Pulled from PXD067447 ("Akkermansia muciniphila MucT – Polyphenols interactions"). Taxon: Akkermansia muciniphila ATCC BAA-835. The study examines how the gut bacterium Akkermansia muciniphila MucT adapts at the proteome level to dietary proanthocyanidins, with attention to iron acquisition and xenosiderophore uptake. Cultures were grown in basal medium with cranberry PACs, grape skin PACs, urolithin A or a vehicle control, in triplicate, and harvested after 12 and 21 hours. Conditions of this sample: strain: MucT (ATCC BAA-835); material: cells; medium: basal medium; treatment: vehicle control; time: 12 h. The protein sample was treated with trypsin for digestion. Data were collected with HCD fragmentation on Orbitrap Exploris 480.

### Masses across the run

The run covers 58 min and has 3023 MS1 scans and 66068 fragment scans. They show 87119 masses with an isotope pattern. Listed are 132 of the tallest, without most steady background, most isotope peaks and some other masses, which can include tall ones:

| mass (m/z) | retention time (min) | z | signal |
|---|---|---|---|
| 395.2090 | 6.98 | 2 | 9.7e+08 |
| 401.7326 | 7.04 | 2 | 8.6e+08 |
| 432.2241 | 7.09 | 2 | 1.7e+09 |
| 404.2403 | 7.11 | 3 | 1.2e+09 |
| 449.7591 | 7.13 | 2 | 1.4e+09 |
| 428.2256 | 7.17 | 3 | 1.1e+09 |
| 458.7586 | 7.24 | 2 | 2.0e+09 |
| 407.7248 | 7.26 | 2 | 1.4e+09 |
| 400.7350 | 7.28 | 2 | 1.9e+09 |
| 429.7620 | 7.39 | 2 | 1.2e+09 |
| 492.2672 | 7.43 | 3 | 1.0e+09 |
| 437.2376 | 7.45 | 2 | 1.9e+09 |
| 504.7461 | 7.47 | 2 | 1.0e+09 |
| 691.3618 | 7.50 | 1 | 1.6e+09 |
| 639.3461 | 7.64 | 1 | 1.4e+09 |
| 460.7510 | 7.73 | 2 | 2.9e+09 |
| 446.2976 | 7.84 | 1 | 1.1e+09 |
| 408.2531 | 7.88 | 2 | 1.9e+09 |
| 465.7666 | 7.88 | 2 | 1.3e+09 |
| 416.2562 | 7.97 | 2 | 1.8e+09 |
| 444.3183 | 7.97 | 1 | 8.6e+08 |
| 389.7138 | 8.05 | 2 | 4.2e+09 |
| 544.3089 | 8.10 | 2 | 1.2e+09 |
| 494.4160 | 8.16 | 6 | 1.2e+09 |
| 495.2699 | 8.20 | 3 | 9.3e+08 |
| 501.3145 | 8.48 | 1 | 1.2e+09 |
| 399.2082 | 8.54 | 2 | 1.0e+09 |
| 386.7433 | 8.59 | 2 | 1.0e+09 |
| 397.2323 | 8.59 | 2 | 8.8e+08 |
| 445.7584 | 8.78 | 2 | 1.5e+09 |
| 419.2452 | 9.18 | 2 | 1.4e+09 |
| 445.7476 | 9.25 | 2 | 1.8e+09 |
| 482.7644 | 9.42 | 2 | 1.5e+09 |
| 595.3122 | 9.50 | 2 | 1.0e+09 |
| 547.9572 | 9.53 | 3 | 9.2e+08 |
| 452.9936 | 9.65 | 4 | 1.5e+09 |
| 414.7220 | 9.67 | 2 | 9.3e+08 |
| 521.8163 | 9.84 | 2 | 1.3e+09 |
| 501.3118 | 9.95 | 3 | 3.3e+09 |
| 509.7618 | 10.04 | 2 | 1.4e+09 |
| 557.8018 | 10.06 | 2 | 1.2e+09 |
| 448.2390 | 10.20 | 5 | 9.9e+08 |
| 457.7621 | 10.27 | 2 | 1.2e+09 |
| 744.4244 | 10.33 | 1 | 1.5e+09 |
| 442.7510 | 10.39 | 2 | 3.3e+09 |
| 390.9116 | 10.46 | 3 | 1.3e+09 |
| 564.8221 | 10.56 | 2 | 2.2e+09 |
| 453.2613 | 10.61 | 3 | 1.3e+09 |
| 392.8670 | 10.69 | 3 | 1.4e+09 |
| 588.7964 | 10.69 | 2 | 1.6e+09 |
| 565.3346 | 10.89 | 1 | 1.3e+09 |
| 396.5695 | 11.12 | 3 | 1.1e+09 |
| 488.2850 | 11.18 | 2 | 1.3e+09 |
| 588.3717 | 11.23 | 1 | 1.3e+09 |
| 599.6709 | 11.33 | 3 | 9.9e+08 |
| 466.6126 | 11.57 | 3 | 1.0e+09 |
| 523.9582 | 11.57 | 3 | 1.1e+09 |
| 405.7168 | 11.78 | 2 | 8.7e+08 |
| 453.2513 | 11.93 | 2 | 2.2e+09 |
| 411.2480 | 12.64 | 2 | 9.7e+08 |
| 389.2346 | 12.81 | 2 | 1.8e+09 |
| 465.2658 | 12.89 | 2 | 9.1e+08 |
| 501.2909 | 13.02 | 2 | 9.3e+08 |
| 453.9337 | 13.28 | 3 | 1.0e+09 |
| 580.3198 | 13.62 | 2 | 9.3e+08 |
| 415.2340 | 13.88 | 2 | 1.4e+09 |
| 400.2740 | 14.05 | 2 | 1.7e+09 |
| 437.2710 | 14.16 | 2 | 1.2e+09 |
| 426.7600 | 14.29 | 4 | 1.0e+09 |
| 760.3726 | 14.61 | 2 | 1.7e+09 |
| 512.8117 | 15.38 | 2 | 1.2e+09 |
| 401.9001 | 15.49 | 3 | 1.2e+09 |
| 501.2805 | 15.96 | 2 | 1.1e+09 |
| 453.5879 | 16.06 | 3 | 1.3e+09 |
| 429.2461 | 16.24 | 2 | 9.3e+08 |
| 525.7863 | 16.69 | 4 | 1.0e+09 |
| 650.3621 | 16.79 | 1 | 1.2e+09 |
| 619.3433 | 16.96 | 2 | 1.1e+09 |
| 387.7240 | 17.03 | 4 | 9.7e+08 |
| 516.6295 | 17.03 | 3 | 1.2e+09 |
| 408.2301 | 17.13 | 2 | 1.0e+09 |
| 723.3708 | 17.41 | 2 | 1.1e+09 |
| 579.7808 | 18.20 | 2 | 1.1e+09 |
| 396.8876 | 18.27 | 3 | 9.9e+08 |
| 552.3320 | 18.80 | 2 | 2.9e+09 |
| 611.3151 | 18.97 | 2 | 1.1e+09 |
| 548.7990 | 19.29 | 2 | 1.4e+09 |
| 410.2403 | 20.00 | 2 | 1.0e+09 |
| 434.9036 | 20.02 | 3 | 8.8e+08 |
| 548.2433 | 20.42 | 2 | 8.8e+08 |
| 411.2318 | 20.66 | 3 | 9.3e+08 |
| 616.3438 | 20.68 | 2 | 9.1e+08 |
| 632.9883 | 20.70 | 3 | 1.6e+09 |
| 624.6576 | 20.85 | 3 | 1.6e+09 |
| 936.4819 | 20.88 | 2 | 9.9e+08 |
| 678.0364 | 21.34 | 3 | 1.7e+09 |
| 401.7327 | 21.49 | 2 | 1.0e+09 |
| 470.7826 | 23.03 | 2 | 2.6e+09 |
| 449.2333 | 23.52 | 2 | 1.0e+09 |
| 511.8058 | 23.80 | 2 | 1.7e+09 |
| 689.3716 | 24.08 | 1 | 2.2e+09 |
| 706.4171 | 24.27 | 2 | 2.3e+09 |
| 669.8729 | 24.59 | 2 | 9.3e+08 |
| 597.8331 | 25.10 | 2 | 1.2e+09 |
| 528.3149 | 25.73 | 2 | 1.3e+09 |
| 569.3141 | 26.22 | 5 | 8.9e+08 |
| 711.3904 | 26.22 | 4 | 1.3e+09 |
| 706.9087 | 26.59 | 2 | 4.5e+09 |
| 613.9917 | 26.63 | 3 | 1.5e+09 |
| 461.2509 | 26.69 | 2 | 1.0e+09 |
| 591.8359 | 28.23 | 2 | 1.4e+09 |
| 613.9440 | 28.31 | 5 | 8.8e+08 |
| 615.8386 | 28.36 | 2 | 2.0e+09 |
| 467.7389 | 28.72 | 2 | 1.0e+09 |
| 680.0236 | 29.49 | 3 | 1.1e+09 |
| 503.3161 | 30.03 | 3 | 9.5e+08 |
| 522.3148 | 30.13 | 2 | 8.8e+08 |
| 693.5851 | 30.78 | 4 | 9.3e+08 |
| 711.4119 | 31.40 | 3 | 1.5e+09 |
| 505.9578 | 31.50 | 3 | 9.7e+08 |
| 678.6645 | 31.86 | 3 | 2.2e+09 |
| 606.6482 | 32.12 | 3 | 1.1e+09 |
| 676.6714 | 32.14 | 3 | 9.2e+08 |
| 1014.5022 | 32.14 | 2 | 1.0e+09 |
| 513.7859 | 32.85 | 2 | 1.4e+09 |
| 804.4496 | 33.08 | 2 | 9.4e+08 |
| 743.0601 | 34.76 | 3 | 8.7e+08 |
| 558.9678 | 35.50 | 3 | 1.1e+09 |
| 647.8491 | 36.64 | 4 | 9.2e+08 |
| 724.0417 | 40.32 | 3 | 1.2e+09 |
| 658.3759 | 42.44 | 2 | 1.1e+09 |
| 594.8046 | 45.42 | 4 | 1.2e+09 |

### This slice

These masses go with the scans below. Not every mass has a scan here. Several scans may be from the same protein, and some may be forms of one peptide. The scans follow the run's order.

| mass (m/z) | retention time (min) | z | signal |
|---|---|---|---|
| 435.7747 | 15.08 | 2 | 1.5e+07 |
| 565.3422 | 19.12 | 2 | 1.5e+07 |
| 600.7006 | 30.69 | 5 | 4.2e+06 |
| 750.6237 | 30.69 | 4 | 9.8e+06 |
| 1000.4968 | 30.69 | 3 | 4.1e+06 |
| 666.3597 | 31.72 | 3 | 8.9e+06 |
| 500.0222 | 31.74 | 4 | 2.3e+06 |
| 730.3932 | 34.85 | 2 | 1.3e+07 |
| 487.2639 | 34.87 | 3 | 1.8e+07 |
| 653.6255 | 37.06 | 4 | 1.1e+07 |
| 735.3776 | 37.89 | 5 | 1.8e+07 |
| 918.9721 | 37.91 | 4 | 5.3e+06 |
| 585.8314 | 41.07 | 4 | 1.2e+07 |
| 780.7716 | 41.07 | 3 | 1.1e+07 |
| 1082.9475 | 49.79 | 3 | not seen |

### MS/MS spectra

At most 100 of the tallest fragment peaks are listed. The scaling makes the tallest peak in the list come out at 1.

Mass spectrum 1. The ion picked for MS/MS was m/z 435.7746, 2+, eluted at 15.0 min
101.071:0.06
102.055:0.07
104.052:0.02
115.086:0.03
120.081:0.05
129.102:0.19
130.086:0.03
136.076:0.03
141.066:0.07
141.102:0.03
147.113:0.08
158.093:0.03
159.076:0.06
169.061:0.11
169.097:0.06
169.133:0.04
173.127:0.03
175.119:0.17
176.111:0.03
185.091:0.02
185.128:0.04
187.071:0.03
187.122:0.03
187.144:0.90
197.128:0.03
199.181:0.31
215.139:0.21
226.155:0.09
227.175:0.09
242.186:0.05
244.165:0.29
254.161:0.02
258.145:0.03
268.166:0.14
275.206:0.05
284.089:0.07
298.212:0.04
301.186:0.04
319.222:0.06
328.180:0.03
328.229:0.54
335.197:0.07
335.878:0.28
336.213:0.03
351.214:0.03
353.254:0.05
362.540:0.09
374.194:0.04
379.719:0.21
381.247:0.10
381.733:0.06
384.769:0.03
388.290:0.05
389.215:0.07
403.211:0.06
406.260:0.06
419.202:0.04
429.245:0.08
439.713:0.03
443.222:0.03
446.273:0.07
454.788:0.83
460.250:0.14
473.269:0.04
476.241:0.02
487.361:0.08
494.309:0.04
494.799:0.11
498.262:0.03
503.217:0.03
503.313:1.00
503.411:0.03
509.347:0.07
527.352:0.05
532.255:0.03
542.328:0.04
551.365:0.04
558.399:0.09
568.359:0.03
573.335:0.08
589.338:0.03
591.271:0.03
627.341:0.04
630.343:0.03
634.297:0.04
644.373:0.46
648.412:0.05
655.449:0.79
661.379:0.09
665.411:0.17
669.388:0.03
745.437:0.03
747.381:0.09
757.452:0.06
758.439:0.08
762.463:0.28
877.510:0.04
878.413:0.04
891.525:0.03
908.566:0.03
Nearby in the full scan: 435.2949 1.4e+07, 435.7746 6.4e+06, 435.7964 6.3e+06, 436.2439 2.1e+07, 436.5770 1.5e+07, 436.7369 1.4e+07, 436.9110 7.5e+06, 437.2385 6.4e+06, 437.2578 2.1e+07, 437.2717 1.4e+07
Annotated peaks:
147.113: y1
389.215: y3
460.250: y4
573.335: y5
644.373: y6
757.452: y7
227.175: b2
298.212: b3
129.102: y1-H2O
130.086: y1-NH3
258.145: y2-NH3
443.222: y4-NH3
627.341: y6-NH3
199.181: a2
101.071: imm. Q
Assignment: IIAIANQK
Confidence: fairly high

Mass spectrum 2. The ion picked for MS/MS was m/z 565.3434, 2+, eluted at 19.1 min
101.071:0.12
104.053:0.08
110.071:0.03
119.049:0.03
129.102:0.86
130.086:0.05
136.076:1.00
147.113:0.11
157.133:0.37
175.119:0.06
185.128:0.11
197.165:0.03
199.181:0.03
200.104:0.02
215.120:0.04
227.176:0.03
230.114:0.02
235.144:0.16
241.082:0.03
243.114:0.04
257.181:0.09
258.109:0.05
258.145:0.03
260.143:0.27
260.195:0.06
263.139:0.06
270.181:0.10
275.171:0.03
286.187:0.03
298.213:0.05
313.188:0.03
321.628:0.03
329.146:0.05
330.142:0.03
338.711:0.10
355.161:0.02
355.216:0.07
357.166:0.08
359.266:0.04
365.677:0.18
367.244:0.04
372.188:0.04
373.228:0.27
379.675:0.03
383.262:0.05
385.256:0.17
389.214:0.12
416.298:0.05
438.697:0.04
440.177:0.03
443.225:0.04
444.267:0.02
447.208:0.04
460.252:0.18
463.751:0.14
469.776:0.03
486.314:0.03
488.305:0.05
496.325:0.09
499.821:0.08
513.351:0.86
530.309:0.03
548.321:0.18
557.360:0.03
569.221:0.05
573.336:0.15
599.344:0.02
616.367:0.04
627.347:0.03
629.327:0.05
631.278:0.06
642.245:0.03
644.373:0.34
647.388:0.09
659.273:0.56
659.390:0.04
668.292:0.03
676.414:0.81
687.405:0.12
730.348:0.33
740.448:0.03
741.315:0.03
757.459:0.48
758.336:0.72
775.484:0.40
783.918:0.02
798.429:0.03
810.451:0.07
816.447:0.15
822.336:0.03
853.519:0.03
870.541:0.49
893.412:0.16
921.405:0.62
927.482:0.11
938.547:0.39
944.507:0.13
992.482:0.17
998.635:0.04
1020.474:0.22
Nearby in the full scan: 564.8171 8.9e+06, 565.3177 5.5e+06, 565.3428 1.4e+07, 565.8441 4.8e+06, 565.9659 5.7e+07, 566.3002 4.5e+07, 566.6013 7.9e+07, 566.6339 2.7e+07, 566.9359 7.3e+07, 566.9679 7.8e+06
Relative to scan 1, this peptide measures about 259.14 Da heavier. Shared peaks include scan 1's y1, y3, y4, y5, y6 and y7. Moved by the same mass: that scan's b2 to 486.314 (b4 here).
Annotated peaks:
147.113: y1
275.171: y2
389.214: y3
460.252: y4
573.336: y5
644.373: y6
757.459: y7
870.541: y8
998.635: y9
499.821: y9++
260.143: b2
373.228: b3
486.314: b4
129.102: y1-H2O
130.086: y1-NH3
258.145: y2-NH3
372.188: y3-NH3
443.225: y4-NH3
627.347: y6-NH3
853.519: y8-NH3
243.114: b2-NH3
355.216: b3-H2O
298.213: int. IIA
101.071: imm. Q
104.053: imm. M
Assignment: MKIIAIANQK
Confidence: high
Probable co-eluting peptide: AIQEAQEVLK (2+, m/z 564.82): b2 185.128, y2 260.195, b3 313.188, y3 359.266, y4 488.305, y5 616.367, y6 687.405, y7 816.447, y8 944.507

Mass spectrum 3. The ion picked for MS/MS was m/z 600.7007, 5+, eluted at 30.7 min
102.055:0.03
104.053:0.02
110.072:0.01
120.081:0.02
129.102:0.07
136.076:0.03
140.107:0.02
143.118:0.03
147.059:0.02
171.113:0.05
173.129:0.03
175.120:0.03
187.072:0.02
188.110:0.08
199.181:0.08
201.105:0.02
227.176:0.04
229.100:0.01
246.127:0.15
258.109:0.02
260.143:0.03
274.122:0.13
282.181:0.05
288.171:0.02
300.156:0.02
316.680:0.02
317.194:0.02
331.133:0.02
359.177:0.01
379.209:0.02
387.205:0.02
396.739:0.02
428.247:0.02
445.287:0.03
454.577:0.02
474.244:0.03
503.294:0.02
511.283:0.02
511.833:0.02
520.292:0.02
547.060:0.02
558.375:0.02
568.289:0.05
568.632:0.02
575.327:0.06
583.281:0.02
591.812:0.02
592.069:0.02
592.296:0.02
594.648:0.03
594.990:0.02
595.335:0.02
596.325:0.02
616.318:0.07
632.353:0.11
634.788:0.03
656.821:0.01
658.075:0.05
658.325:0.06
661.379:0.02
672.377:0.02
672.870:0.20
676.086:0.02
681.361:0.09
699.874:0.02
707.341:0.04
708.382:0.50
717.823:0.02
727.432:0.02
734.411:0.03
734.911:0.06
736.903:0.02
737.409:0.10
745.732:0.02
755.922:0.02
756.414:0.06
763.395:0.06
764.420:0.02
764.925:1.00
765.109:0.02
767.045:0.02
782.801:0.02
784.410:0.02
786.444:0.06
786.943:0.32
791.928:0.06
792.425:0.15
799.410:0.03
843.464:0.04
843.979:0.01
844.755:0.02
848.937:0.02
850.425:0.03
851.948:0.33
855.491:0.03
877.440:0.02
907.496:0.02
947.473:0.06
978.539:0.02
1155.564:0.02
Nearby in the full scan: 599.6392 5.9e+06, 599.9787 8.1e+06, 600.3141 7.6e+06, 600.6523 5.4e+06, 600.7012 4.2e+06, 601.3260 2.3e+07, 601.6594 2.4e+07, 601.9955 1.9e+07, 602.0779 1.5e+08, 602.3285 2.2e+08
Annotated peaks:
175.120: y1
317.194: y3
445.287: y4
558.375: y5
396.739: y7++
907.496: y8
978.539: y9
681.361: y14++
454.577: y14+++
844.755: y24+++
171.113: b2
300.156: b3
143.118: a2
102.055: imm. E
110.072: imm. H
120.081: imm. F
136.076: imm. Y
Assignment: LGEAPSFGHTIFEHDPSGAAADAYLKAAR
Confidence: fairly high

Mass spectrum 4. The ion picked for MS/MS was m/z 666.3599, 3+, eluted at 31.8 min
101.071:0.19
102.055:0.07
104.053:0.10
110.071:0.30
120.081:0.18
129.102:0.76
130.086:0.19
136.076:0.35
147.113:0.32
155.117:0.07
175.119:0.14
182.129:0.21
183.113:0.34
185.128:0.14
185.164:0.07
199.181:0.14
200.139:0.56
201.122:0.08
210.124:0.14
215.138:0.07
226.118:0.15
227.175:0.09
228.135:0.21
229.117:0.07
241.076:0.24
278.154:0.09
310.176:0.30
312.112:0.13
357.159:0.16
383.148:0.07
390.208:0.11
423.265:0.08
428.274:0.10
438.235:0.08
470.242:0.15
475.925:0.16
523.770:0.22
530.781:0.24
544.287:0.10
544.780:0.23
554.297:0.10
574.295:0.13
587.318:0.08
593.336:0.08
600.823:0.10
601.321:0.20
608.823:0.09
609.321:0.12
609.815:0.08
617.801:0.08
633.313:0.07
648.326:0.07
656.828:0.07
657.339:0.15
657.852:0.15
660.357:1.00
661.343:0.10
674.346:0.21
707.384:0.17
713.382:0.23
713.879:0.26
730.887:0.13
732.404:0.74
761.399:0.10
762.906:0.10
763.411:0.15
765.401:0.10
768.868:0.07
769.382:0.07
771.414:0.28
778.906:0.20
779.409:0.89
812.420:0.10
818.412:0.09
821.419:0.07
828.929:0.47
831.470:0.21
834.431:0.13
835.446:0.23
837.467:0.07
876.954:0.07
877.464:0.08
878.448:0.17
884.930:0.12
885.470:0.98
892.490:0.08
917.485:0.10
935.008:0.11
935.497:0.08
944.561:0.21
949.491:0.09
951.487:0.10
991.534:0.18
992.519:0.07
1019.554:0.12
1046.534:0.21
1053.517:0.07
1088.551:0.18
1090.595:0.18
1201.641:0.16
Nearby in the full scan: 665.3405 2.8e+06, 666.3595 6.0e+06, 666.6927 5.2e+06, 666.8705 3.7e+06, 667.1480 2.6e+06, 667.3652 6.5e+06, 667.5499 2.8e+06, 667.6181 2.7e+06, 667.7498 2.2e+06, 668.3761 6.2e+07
Annotated peaks:
147.113: y1
310.176: y2
423.265: y3
554.297: y4
779.409: y6
390.208: y6++
892.490: y7
593.336: y9++
657.852: y10++
707.384: y11++
771.414: y12++
828.929: y13++
885.470: y14++
935.008: y15++
228.135: b2
812.420: b7
129.102: y1-H2O
130.086: y1-NH3
762.906: y12-NH3++
876.954: y14-NH3++
210.124: b2-H2O
438.235: b4-H2O
951.487: b8-NH3
1088.551: b9-NH3
544.287: b9-H2O++
544.780: b9-NH3++
1201.641: b10-NH3
600.823: b10-H2O++
601.321: b10-NH3++
713.382: b12-H2O++
713.879: b12-NH3++
778.906: b13-H2O++
835.446: b14-H2O++
101.071: a1
200.139: a2
660.357: p-H2O+++
201.122: int. ID-CO
226.118: int. PQ
229.117: int. ID
357.159: int. PQM
470.242: int. LPQM
102.055: imm. E
104.053: imm. M
110.071: imm. H
136.076: imm. Y
763.411: y12-NH3++ iso1
877.464: y14-NH3++ iso1
Assignment: QVIDQVERHLPQMLYK
Confidence: high

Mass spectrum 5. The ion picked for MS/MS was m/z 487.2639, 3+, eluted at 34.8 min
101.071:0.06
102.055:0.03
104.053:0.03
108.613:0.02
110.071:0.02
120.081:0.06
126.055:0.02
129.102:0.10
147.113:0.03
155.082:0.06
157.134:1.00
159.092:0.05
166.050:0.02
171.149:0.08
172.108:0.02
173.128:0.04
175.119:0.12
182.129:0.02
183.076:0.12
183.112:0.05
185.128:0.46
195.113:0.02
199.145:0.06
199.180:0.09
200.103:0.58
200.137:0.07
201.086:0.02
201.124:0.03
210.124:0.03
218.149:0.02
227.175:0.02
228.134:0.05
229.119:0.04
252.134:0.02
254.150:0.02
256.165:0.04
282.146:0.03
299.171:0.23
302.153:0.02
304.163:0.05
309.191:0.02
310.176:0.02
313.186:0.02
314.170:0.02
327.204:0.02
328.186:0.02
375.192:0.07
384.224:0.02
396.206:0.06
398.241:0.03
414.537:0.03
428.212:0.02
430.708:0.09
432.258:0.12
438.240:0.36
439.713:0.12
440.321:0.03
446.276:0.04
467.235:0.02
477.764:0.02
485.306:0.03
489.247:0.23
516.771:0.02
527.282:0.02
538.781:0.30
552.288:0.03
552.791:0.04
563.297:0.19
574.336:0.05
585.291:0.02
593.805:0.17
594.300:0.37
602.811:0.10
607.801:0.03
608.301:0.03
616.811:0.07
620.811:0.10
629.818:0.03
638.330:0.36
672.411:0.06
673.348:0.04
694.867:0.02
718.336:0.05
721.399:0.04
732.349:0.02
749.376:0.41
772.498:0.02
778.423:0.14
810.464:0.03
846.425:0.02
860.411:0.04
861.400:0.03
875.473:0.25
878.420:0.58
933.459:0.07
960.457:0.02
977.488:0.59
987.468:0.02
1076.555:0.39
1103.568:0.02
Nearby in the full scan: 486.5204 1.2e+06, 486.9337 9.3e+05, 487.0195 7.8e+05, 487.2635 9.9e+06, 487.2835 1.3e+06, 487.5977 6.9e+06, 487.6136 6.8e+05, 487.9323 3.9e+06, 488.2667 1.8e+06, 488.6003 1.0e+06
Annotated peaks:
175.119: y1
304.163: y2
432.258: y3
563.297: y4
749.376: y5
375.192: y5++
878.420: y6
439.713: y6++
977.488: y7
489.247: y7++
1076.555: y8
538.781: y8++
602.811: y9++
638.330: y10++
694.867: y11++
185.128: b2
256.165: b3
384.224: b4
732.349: y5-NH3
860.411: y6-H2O
861.400: y6-NH3
430.708: y6-H2O++
960.457: y7-NH3
593.805: y9-H2O++
594.300: y9-NH3++
629.818: y10-NH3++
157.134: a2
171.149: int. VV-CO
172.108: int. AQ-CO
199.145: int. VV
200.103: int. AQ
200.137: int. QV-CO
201.124: int. VE-CO
228.134: int. QV
229.119: int. VE
299.171: int. AQV
310.176: int. VVE-H2O
313.186: int. LAQ
327.204: int. QVV
328.186: int. VVE
398.241: int. AQVV
101.071: imm. Q
102.055: imm. E
104.053: imm. M
159.092: imm. W
Assignment: ALAQVVEWMKER
Confidence: high

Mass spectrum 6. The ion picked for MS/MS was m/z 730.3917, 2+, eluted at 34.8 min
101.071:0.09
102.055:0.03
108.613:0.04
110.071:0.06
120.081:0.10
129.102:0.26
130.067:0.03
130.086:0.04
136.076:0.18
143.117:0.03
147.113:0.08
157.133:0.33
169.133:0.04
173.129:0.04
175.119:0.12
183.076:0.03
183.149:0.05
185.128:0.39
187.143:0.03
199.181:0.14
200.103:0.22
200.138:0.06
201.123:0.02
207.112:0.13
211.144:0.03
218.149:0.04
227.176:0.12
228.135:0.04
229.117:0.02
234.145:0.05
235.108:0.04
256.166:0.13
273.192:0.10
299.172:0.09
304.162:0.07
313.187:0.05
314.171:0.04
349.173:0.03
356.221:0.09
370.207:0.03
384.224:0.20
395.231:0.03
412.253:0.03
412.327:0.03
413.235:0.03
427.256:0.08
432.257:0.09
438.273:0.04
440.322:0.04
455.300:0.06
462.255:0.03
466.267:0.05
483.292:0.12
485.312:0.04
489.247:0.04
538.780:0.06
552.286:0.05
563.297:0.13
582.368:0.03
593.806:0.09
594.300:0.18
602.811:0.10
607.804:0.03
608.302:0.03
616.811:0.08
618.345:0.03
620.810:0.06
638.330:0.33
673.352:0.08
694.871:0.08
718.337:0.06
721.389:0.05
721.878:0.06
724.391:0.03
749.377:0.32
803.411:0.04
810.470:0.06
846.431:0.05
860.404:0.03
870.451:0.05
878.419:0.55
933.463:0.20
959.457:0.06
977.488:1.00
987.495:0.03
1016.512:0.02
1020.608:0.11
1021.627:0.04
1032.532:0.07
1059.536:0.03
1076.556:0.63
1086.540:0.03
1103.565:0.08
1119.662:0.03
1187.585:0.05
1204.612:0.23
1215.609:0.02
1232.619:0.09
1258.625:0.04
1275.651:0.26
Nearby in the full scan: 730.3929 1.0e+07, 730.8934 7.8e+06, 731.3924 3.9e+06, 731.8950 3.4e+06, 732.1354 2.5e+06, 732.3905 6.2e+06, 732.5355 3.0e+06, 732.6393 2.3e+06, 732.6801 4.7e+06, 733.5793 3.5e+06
The same neutral mass as scan 5, at another charge and at about the same time. Shared peaks include that scan's y6, y7, y7++, y8, y8++, y9++, y10++ and y11++.
Annotated peaks:
175.119: y1
304.162: y2
432.257: y3
563.297: y4
749.377: y5
878.419: y6
977.488: y7
489.247: y7++
1076.556: y8
538.780: y8++
1204.612: y9
602.811: y9++
1275.651: y10
638.330: y10++
694.871: y11++
185.128: b2
256.166: b3
384.224: b4
483.292: b5
860.404: y6-H2O
1059.536: y8-NH3
1187.585: y9-NH3
593.806: y9-H2O++
594.300: y9-NH3++
1258.625: y10-NH3
466.267: b5-NH3
157.133: a2
455.300: a5
721.389: p-H2O++
721.878: p-NH3++
200.103: int. AQ
200.138: int. QV-CO
201.123: int. VE-CO
228.135: int. QV
229.117: int. VE
299.172: int. AQV
313.187: int. LAQ
412.253: int. LAQV
101.071: imm. Q
102.055: imm. E
Assignment: ALAQVVEWMKER
Confidence: high

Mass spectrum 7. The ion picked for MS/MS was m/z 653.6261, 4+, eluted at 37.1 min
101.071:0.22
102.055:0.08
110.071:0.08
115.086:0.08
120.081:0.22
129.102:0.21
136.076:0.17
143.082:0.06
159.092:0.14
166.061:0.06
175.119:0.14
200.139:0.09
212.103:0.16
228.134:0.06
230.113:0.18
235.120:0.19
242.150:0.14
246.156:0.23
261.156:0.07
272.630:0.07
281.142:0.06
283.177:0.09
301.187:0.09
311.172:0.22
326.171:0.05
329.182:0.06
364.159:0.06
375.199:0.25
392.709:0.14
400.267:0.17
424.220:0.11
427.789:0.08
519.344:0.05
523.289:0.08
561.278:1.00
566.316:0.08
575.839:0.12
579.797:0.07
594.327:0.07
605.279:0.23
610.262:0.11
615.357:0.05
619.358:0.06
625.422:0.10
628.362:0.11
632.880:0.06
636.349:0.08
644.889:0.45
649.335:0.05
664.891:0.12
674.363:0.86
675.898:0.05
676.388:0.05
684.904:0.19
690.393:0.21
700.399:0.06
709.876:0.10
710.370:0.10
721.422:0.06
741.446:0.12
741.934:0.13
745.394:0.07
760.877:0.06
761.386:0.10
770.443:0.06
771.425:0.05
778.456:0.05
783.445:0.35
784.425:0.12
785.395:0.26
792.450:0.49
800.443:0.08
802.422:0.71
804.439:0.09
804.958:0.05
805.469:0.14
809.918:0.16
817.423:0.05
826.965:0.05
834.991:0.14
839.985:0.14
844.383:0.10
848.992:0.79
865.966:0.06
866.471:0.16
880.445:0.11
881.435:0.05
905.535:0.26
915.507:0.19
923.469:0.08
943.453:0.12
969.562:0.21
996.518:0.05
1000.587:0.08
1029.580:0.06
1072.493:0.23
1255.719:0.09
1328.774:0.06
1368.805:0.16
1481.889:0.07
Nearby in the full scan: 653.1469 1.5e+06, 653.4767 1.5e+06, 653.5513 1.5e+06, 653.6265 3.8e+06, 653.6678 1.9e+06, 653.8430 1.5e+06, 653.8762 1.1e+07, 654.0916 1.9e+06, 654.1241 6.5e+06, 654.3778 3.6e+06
Annotated peaks:
175.119: y1
246.156: y2
375.199: y3
561.278: y4
281.142: y4++
674.363: y5
802.422: y6
915.507: y7
143.082: b2
230.113: b3
329.182: b4
1328.774: b13
664.891: b13++
792.450: b16++
848.992: b17++
905.535: b18++
969.562: b19++
272.630: y4-NH3++
785.395: y6-NH3
392.709: y6-H2O++
212.103: b3-H2O
311.172: b4-H2O
1029.580: b10-H2O
783.445: b16-H2O++
839.985: b17-H2O++
115.086: a2
301.187: a4
235.120: int. HP
242.150: int. LQ
326.171: int. PLD
101.071: imm. Q
102.055: imm. E
110.071: imm. H
159.092: imm. W
Assignment: AASVPLDKKHPLAPGTLLQLWEAR
Confidence: low
Also possible: AASVPLDKKHPLAPGTLLQIWEAR [low]

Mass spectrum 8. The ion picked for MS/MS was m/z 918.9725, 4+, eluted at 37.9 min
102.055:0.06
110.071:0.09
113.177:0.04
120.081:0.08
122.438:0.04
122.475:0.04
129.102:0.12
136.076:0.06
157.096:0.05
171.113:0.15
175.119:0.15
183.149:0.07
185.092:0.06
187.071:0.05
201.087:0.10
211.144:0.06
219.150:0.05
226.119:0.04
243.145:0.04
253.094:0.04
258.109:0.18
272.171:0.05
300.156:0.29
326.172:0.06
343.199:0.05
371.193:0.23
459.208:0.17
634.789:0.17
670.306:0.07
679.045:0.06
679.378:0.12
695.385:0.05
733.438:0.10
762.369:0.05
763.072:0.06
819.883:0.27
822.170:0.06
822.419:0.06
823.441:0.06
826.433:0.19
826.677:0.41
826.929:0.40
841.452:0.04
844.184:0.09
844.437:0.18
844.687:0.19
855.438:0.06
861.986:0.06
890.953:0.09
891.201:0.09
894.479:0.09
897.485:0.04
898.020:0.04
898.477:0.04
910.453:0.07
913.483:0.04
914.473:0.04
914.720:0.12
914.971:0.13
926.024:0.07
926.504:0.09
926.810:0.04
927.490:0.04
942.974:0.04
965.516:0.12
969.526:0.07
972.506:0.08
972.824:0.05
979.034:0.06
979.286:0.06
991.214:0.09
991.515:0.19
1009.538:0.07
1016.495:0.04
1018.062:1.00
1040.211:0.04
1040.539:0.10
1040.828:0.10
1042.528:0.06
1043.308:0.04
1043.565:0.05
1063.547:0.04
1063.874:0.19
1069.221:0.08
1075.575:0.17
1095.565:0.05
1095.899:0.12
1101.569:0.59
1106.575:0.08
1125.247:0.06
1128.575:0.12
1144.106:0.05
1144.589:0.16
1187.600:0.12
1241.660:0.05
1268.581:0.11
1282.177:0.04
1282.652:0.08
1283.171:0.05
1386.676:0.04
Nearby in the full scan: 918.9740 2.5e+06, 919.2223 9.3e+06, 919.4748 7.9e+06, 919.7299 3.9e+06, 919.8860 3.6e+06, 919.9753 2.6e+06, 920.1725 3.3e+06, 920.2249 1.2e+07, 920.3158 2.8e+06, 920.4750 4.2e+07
Against scan 3, the neutral mass is about 673.39 Da heavier. Shared peaks include that scan's b2, b3 and y1. Moved by the same mass, divided by the ion's charge: scan 3's y7++ to 733.438 (y12++ here), y14++ to 1018.062 (y19++ here), y14+++ to 679.045 (y19+++ here), y24+++ to 1069.221 (y29+++ here).
Annotated peaks:
175.119: y1
733.438: y12++
861.986: y15++
926.024: y17++
969.526: y18++
1018.062: y19++
679.045: y19+++
1075.575: y20++
1144.106: y21++
763.072: y21+++
1282.177: y23++
1040.211: y28+++
1069.221: y29+++
1101.569: y30+++
1125.247: y31+++
844.184: y31++++
171.113: b2
300.156: b3
371.193: b4
1386.676: b13
762.369: b14++
819.883: b15++
1009.538: y19-NH3++
343.199: a4
914.473: p-H2O++++
914.720: p-NH3++++
258.109: int. GEA
102.055: imm. E
110.071: imm. H
120.081: imm. F
136.076: imm. Y
679.378: y19+++ iso1
844.437: y31++++ iso1
844.687: y31++++ iso2
914.971: p-NH3++++ iso1
1040.539: y28+++ iso1
Assignment: LGEAPSFGHTIFEHDPSGAAADAYLKAAREFIKR
Confidence: fairly high

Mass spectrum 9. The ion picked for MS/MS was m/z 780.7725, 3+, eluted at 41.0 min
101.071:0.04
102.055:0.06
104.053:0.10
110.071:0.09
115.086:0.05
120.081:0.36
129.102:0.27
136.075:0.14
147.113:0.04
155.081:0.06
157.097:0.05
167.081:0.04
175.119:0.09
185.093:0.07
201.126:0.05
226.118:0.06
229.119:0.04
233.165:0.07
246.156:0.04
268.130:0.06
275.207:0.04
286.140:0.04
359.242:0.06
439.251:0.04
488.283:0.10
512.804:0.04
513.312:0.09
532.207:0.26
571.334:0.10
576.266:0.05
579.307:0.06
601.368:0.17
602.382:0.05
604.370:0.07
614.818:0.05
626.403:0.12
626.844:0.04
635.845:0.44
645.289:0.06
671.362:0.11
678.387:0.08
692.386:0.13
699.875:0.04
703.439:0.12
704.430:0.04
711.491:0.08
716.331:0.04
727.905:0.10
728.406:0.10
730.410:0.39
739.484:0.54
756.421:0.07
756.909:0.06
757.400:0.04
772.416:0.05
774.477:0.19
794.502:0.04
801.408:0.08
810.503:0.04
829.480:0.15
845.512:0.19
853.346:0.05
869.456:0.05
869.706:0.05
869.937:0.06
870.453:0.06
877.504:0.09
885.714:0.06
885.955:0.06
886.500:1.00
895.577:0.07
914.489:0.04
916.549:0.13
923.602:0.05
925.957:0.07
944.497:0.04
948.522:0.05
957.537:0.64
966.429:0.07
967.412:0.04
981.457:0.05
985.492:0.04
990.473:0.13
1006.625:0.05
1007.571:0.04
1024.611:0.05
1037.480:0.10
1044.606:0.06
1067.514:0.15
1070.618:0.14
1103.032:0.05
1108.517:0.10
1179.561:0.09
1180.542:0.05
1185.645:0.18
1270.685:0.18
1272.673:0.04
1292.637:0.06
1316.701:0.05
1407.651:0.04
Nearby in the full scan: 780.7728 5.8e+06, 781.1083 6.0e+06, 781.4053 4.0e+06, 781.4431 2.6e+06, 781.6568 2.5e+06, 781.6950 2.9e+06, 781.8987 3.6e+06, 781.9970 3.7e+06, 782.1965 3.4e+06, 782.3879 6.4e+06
Annotated peaks:
175.119: y1
246.156: y2
359.242: y3
488.283: y4
601.368: y5
730.410: y6
829.480: y7
886.500: y8
957.537: y9
1070.618: y10
1185.645: y11
1316.701: y12
801.408: y15++
914.489: y17++
513.312: b4
626.403: b5
739.484: b6
1024.611: b9
512.804: b9++
1270.685: b11
635.845: b11++
692.386: b12++
727.905: b13++
756.421: b14++
626.844: b11-H2O++
711.491: a6
129.102: int. GV-CO
157.097: int. GV
167.081: int. PS-H2O
185.093: int. PS
201.126: int. LD-CO
229.119: int. LD
268.130: int. PST-H2O
286.140: int. PST
532.207: int. PSTMD
645.289: int. PSTMDL
102.055: imm. E
104.053: imm. M
728.406: b13++ iso1
Assignment: KRLDIIPSTMDLAGVEIELAR
Confidence: high

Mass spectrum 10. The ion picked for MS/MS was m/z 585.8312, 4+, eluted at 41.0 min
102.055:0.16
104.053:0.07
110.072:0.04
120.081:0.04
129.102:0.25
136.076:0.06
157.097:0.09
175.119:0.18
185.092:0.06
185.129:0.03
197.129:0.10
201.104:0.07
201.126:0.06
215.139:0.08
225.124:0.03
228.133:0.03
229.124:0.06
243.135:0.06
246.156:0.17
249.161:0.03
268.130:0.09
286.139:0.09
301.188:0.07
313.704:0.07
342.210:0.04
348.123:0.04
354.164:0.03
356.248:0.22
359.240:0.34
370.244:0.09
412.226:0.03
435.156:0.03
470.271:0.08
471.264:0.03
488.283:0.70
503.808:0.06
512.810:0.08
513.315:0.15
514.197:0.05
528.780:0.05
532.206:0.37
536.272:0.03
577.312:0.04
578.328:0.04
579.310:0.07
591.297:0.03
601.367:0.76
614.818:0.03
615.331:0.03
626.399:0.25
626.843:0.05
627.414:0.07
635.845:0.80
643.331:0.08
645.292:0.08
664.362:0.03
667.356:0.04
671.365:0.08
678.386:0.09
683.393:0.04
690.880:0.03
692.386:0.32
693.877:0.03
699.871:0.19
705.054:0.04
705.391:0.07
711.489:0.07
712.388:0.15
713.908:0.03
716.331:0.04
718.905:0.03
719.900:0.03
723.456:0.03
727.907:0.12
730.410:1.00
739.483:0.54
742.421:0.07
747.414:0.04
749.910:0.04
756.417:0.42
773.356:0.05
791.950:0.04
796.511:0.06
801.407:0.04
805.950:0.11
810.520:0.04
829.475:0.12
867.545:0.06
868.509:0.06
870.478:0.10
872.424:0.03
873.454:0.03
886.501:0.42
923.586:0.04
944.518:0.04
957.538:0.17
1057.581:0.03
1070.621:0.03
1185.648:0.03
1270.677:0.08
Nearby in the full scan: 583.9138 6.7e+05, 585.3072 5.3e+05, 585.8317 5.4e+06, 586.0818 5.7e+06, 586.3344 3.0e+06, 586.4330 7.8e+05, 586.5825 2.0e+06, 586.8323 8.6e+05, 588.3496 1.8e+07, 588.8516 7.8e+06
The same neutral mass as scan 9, at another charge and at about the same time. The peaks in common include that scan's y5, y6, y7, y8, y9, y10, y11 and y15++.
Annotated peaks:
175.119: y1
246.156: y2
359.240: y3
488.283: y4
601.367: y5
301.188: y5++
730.410: y6
829.475: y7
886.501: y8
957.538: y9
1070.621: y10
1185.648: y11
801.407: y15++
513.315: b4
626.399: b5
313.704: b5++
739.483: b6
370.244: b6++
512.810: b9++
342.210: b9+++
578.328: b10++
1270.677: b11
635.845: b11++
692.386: b12++
727.907: b13++
756.417: b14++
805.950: b15++
870.478: b16++
470.271: y4-H2O
503.808: b9-H2O++
626.843: b11-H2O++
718.905: b13-H2O++
747.414: b14-H2O++
711.489: a6
129.102: int. GV-CO
157.097: int. GV
185.092: int. PS
185.129: int. LA
215.139: int. EI-CO
225.124: int. EI-H2O
228.133: int. AGV
243.135: int. EI
268.130: int. PST-H2O
286.139: int. PST
348.123: int. TMD
435.156: int. STMD
532.206: int. PSTMD
645.292: int. PSTMDL
102.055: imm. E
104.053: imm. M
Assignment: KRLDIIPSTMDLAGVEIELAR
Confidence: high

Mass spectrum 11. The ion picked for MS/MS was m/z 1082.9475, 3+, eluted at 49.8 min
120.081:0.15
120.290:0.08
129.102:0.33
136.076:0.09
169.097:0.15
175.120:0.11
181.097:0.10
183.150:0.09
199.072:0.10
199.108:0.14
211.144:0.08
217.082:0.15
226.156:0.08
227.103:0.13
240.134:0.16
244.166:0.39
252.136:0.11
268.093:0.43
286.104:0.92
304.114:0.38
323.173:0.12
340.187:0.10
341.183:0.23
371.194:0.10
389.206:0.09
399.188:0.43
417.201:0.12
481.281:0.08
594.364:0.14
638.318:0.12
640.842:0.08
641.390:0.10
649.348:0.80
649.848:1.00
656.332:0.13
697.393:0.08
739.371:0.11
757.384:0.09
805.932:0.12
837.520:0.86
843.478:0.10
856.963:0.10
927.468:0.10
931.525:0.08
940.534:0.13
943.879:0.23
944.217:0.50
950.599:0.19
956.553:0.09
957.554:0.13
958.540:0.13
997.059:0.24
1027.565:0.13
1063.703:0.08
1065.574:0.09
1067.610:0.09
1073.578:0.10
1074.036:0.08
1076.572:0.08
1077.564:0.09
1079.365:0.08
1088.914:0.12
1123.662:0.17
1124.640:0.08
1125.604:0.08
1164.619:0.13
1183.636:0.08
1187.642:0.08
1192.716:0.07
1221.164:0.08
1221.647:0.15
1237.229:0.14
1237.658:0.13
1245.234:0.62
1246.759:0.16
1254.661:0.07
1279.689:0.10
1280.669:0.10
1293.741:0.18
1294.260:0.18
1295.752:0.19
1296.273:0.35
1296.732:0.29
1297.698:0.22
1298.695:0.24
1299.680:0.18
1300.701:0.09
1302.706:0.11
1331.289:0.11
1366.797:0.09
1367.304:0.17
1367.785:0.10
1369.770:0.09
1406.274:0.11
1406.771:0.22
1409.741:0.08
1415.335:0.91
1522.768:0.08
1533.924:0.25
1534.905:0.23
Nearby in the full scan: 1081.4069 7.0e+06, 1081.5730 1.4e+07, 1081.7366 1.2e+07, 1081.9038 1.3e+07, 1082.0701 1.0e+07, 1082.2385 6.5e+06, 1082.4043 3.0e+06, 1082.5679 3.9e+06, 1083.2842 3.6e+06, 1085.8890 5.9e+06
Annotated peaks: none made
Assignment: not identified

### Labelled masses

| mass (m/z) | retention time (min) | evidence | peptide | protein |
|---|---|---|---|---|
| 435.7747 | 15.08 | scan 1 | IIAIANQK | Cobyrinic acid ac-diamide synthase (B2ULD5) |
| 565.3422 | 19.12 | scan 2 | MKIIAIANQK | Cobyrinic acid ac-diamide synthase (B2ULD5) |
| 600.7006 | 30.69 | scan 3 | LGEAPSFGHTIFEHDPSGAAADAYLKAAR | Cobyrinic acid ac-diamide synthase (B2ULD5) |
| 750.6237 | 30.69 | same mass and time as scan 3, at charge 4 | LGEAPSFGHTIFEHDPSGAAADAYLKAAR | Cobyrinic acid ac-diamide synthase (B2ULD5) |
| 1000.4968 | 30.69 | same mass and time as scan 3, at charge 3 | LGEAPSFGHTIFEHDPSGAAADAYLKAAR | Cobyrinic acid ac-diamide synthase (B2ULD5) |
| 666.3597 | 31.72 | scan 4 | QVIDQVERHLPQMLYK | Cobyrinic acid ac-diamide synthase (B2ULD5) |
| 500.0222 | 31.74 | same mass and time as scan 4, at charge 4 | QVIDQVERHLPQMLYK | Cobyrinic acid ac-diamide synthase (B2ULD5) |
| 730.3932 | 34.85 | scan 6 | ALAQVVEWMKER | dITP/XTP pyrophosphatase (B2UQQ6) |
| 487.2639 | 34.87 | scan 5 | ALAQVVEWMKER | dITP/XTP pyrophosphatase (B2UQQ6) |
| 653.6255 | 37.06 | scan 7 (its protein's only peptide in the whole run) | AASVPLDKKHPLAPGTLLQLWEAR (I or L uncertain) | Tetratricopeptide TPR_2 repeat protein (B2UPU7) (rests on one peptide) |
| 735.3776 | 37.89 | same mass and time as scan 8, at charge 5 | LGEAPSFGHTIFEHDPSGAAADAYLKAAREFIKR | Cobyrinic acid ac-diamide synthase (B2ULD5) |
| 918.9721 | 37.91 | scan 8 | LGEAPSFGHTIFEHDPSGAAADAYLKAAREFIKR | Cobyrinic acid ac-diamide synthase (B2ULD5) |
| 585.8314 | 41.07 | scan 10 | KRLDIIPSTMDLAGVEIELAR | Cobyrinic acid ac-diamide synthase (B2ULD5) |
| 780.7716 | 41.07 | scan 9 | KRLDIIPSTMDLAGVEIELAR | Cobyrinic acid ac-diamide synthase (B2ULD5) |
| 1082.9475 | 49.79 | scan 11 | unknown | - |

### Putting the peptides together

- Scans 1, 2, 3, 4, 8, 9 and 10: 6 peptides of Cobyrinic acid ac-diamide synthase (Amuc_0079, B2ULD5). These scans cover residues 1-10, 78-98, 196-211 and 220-253 of its 256 residues.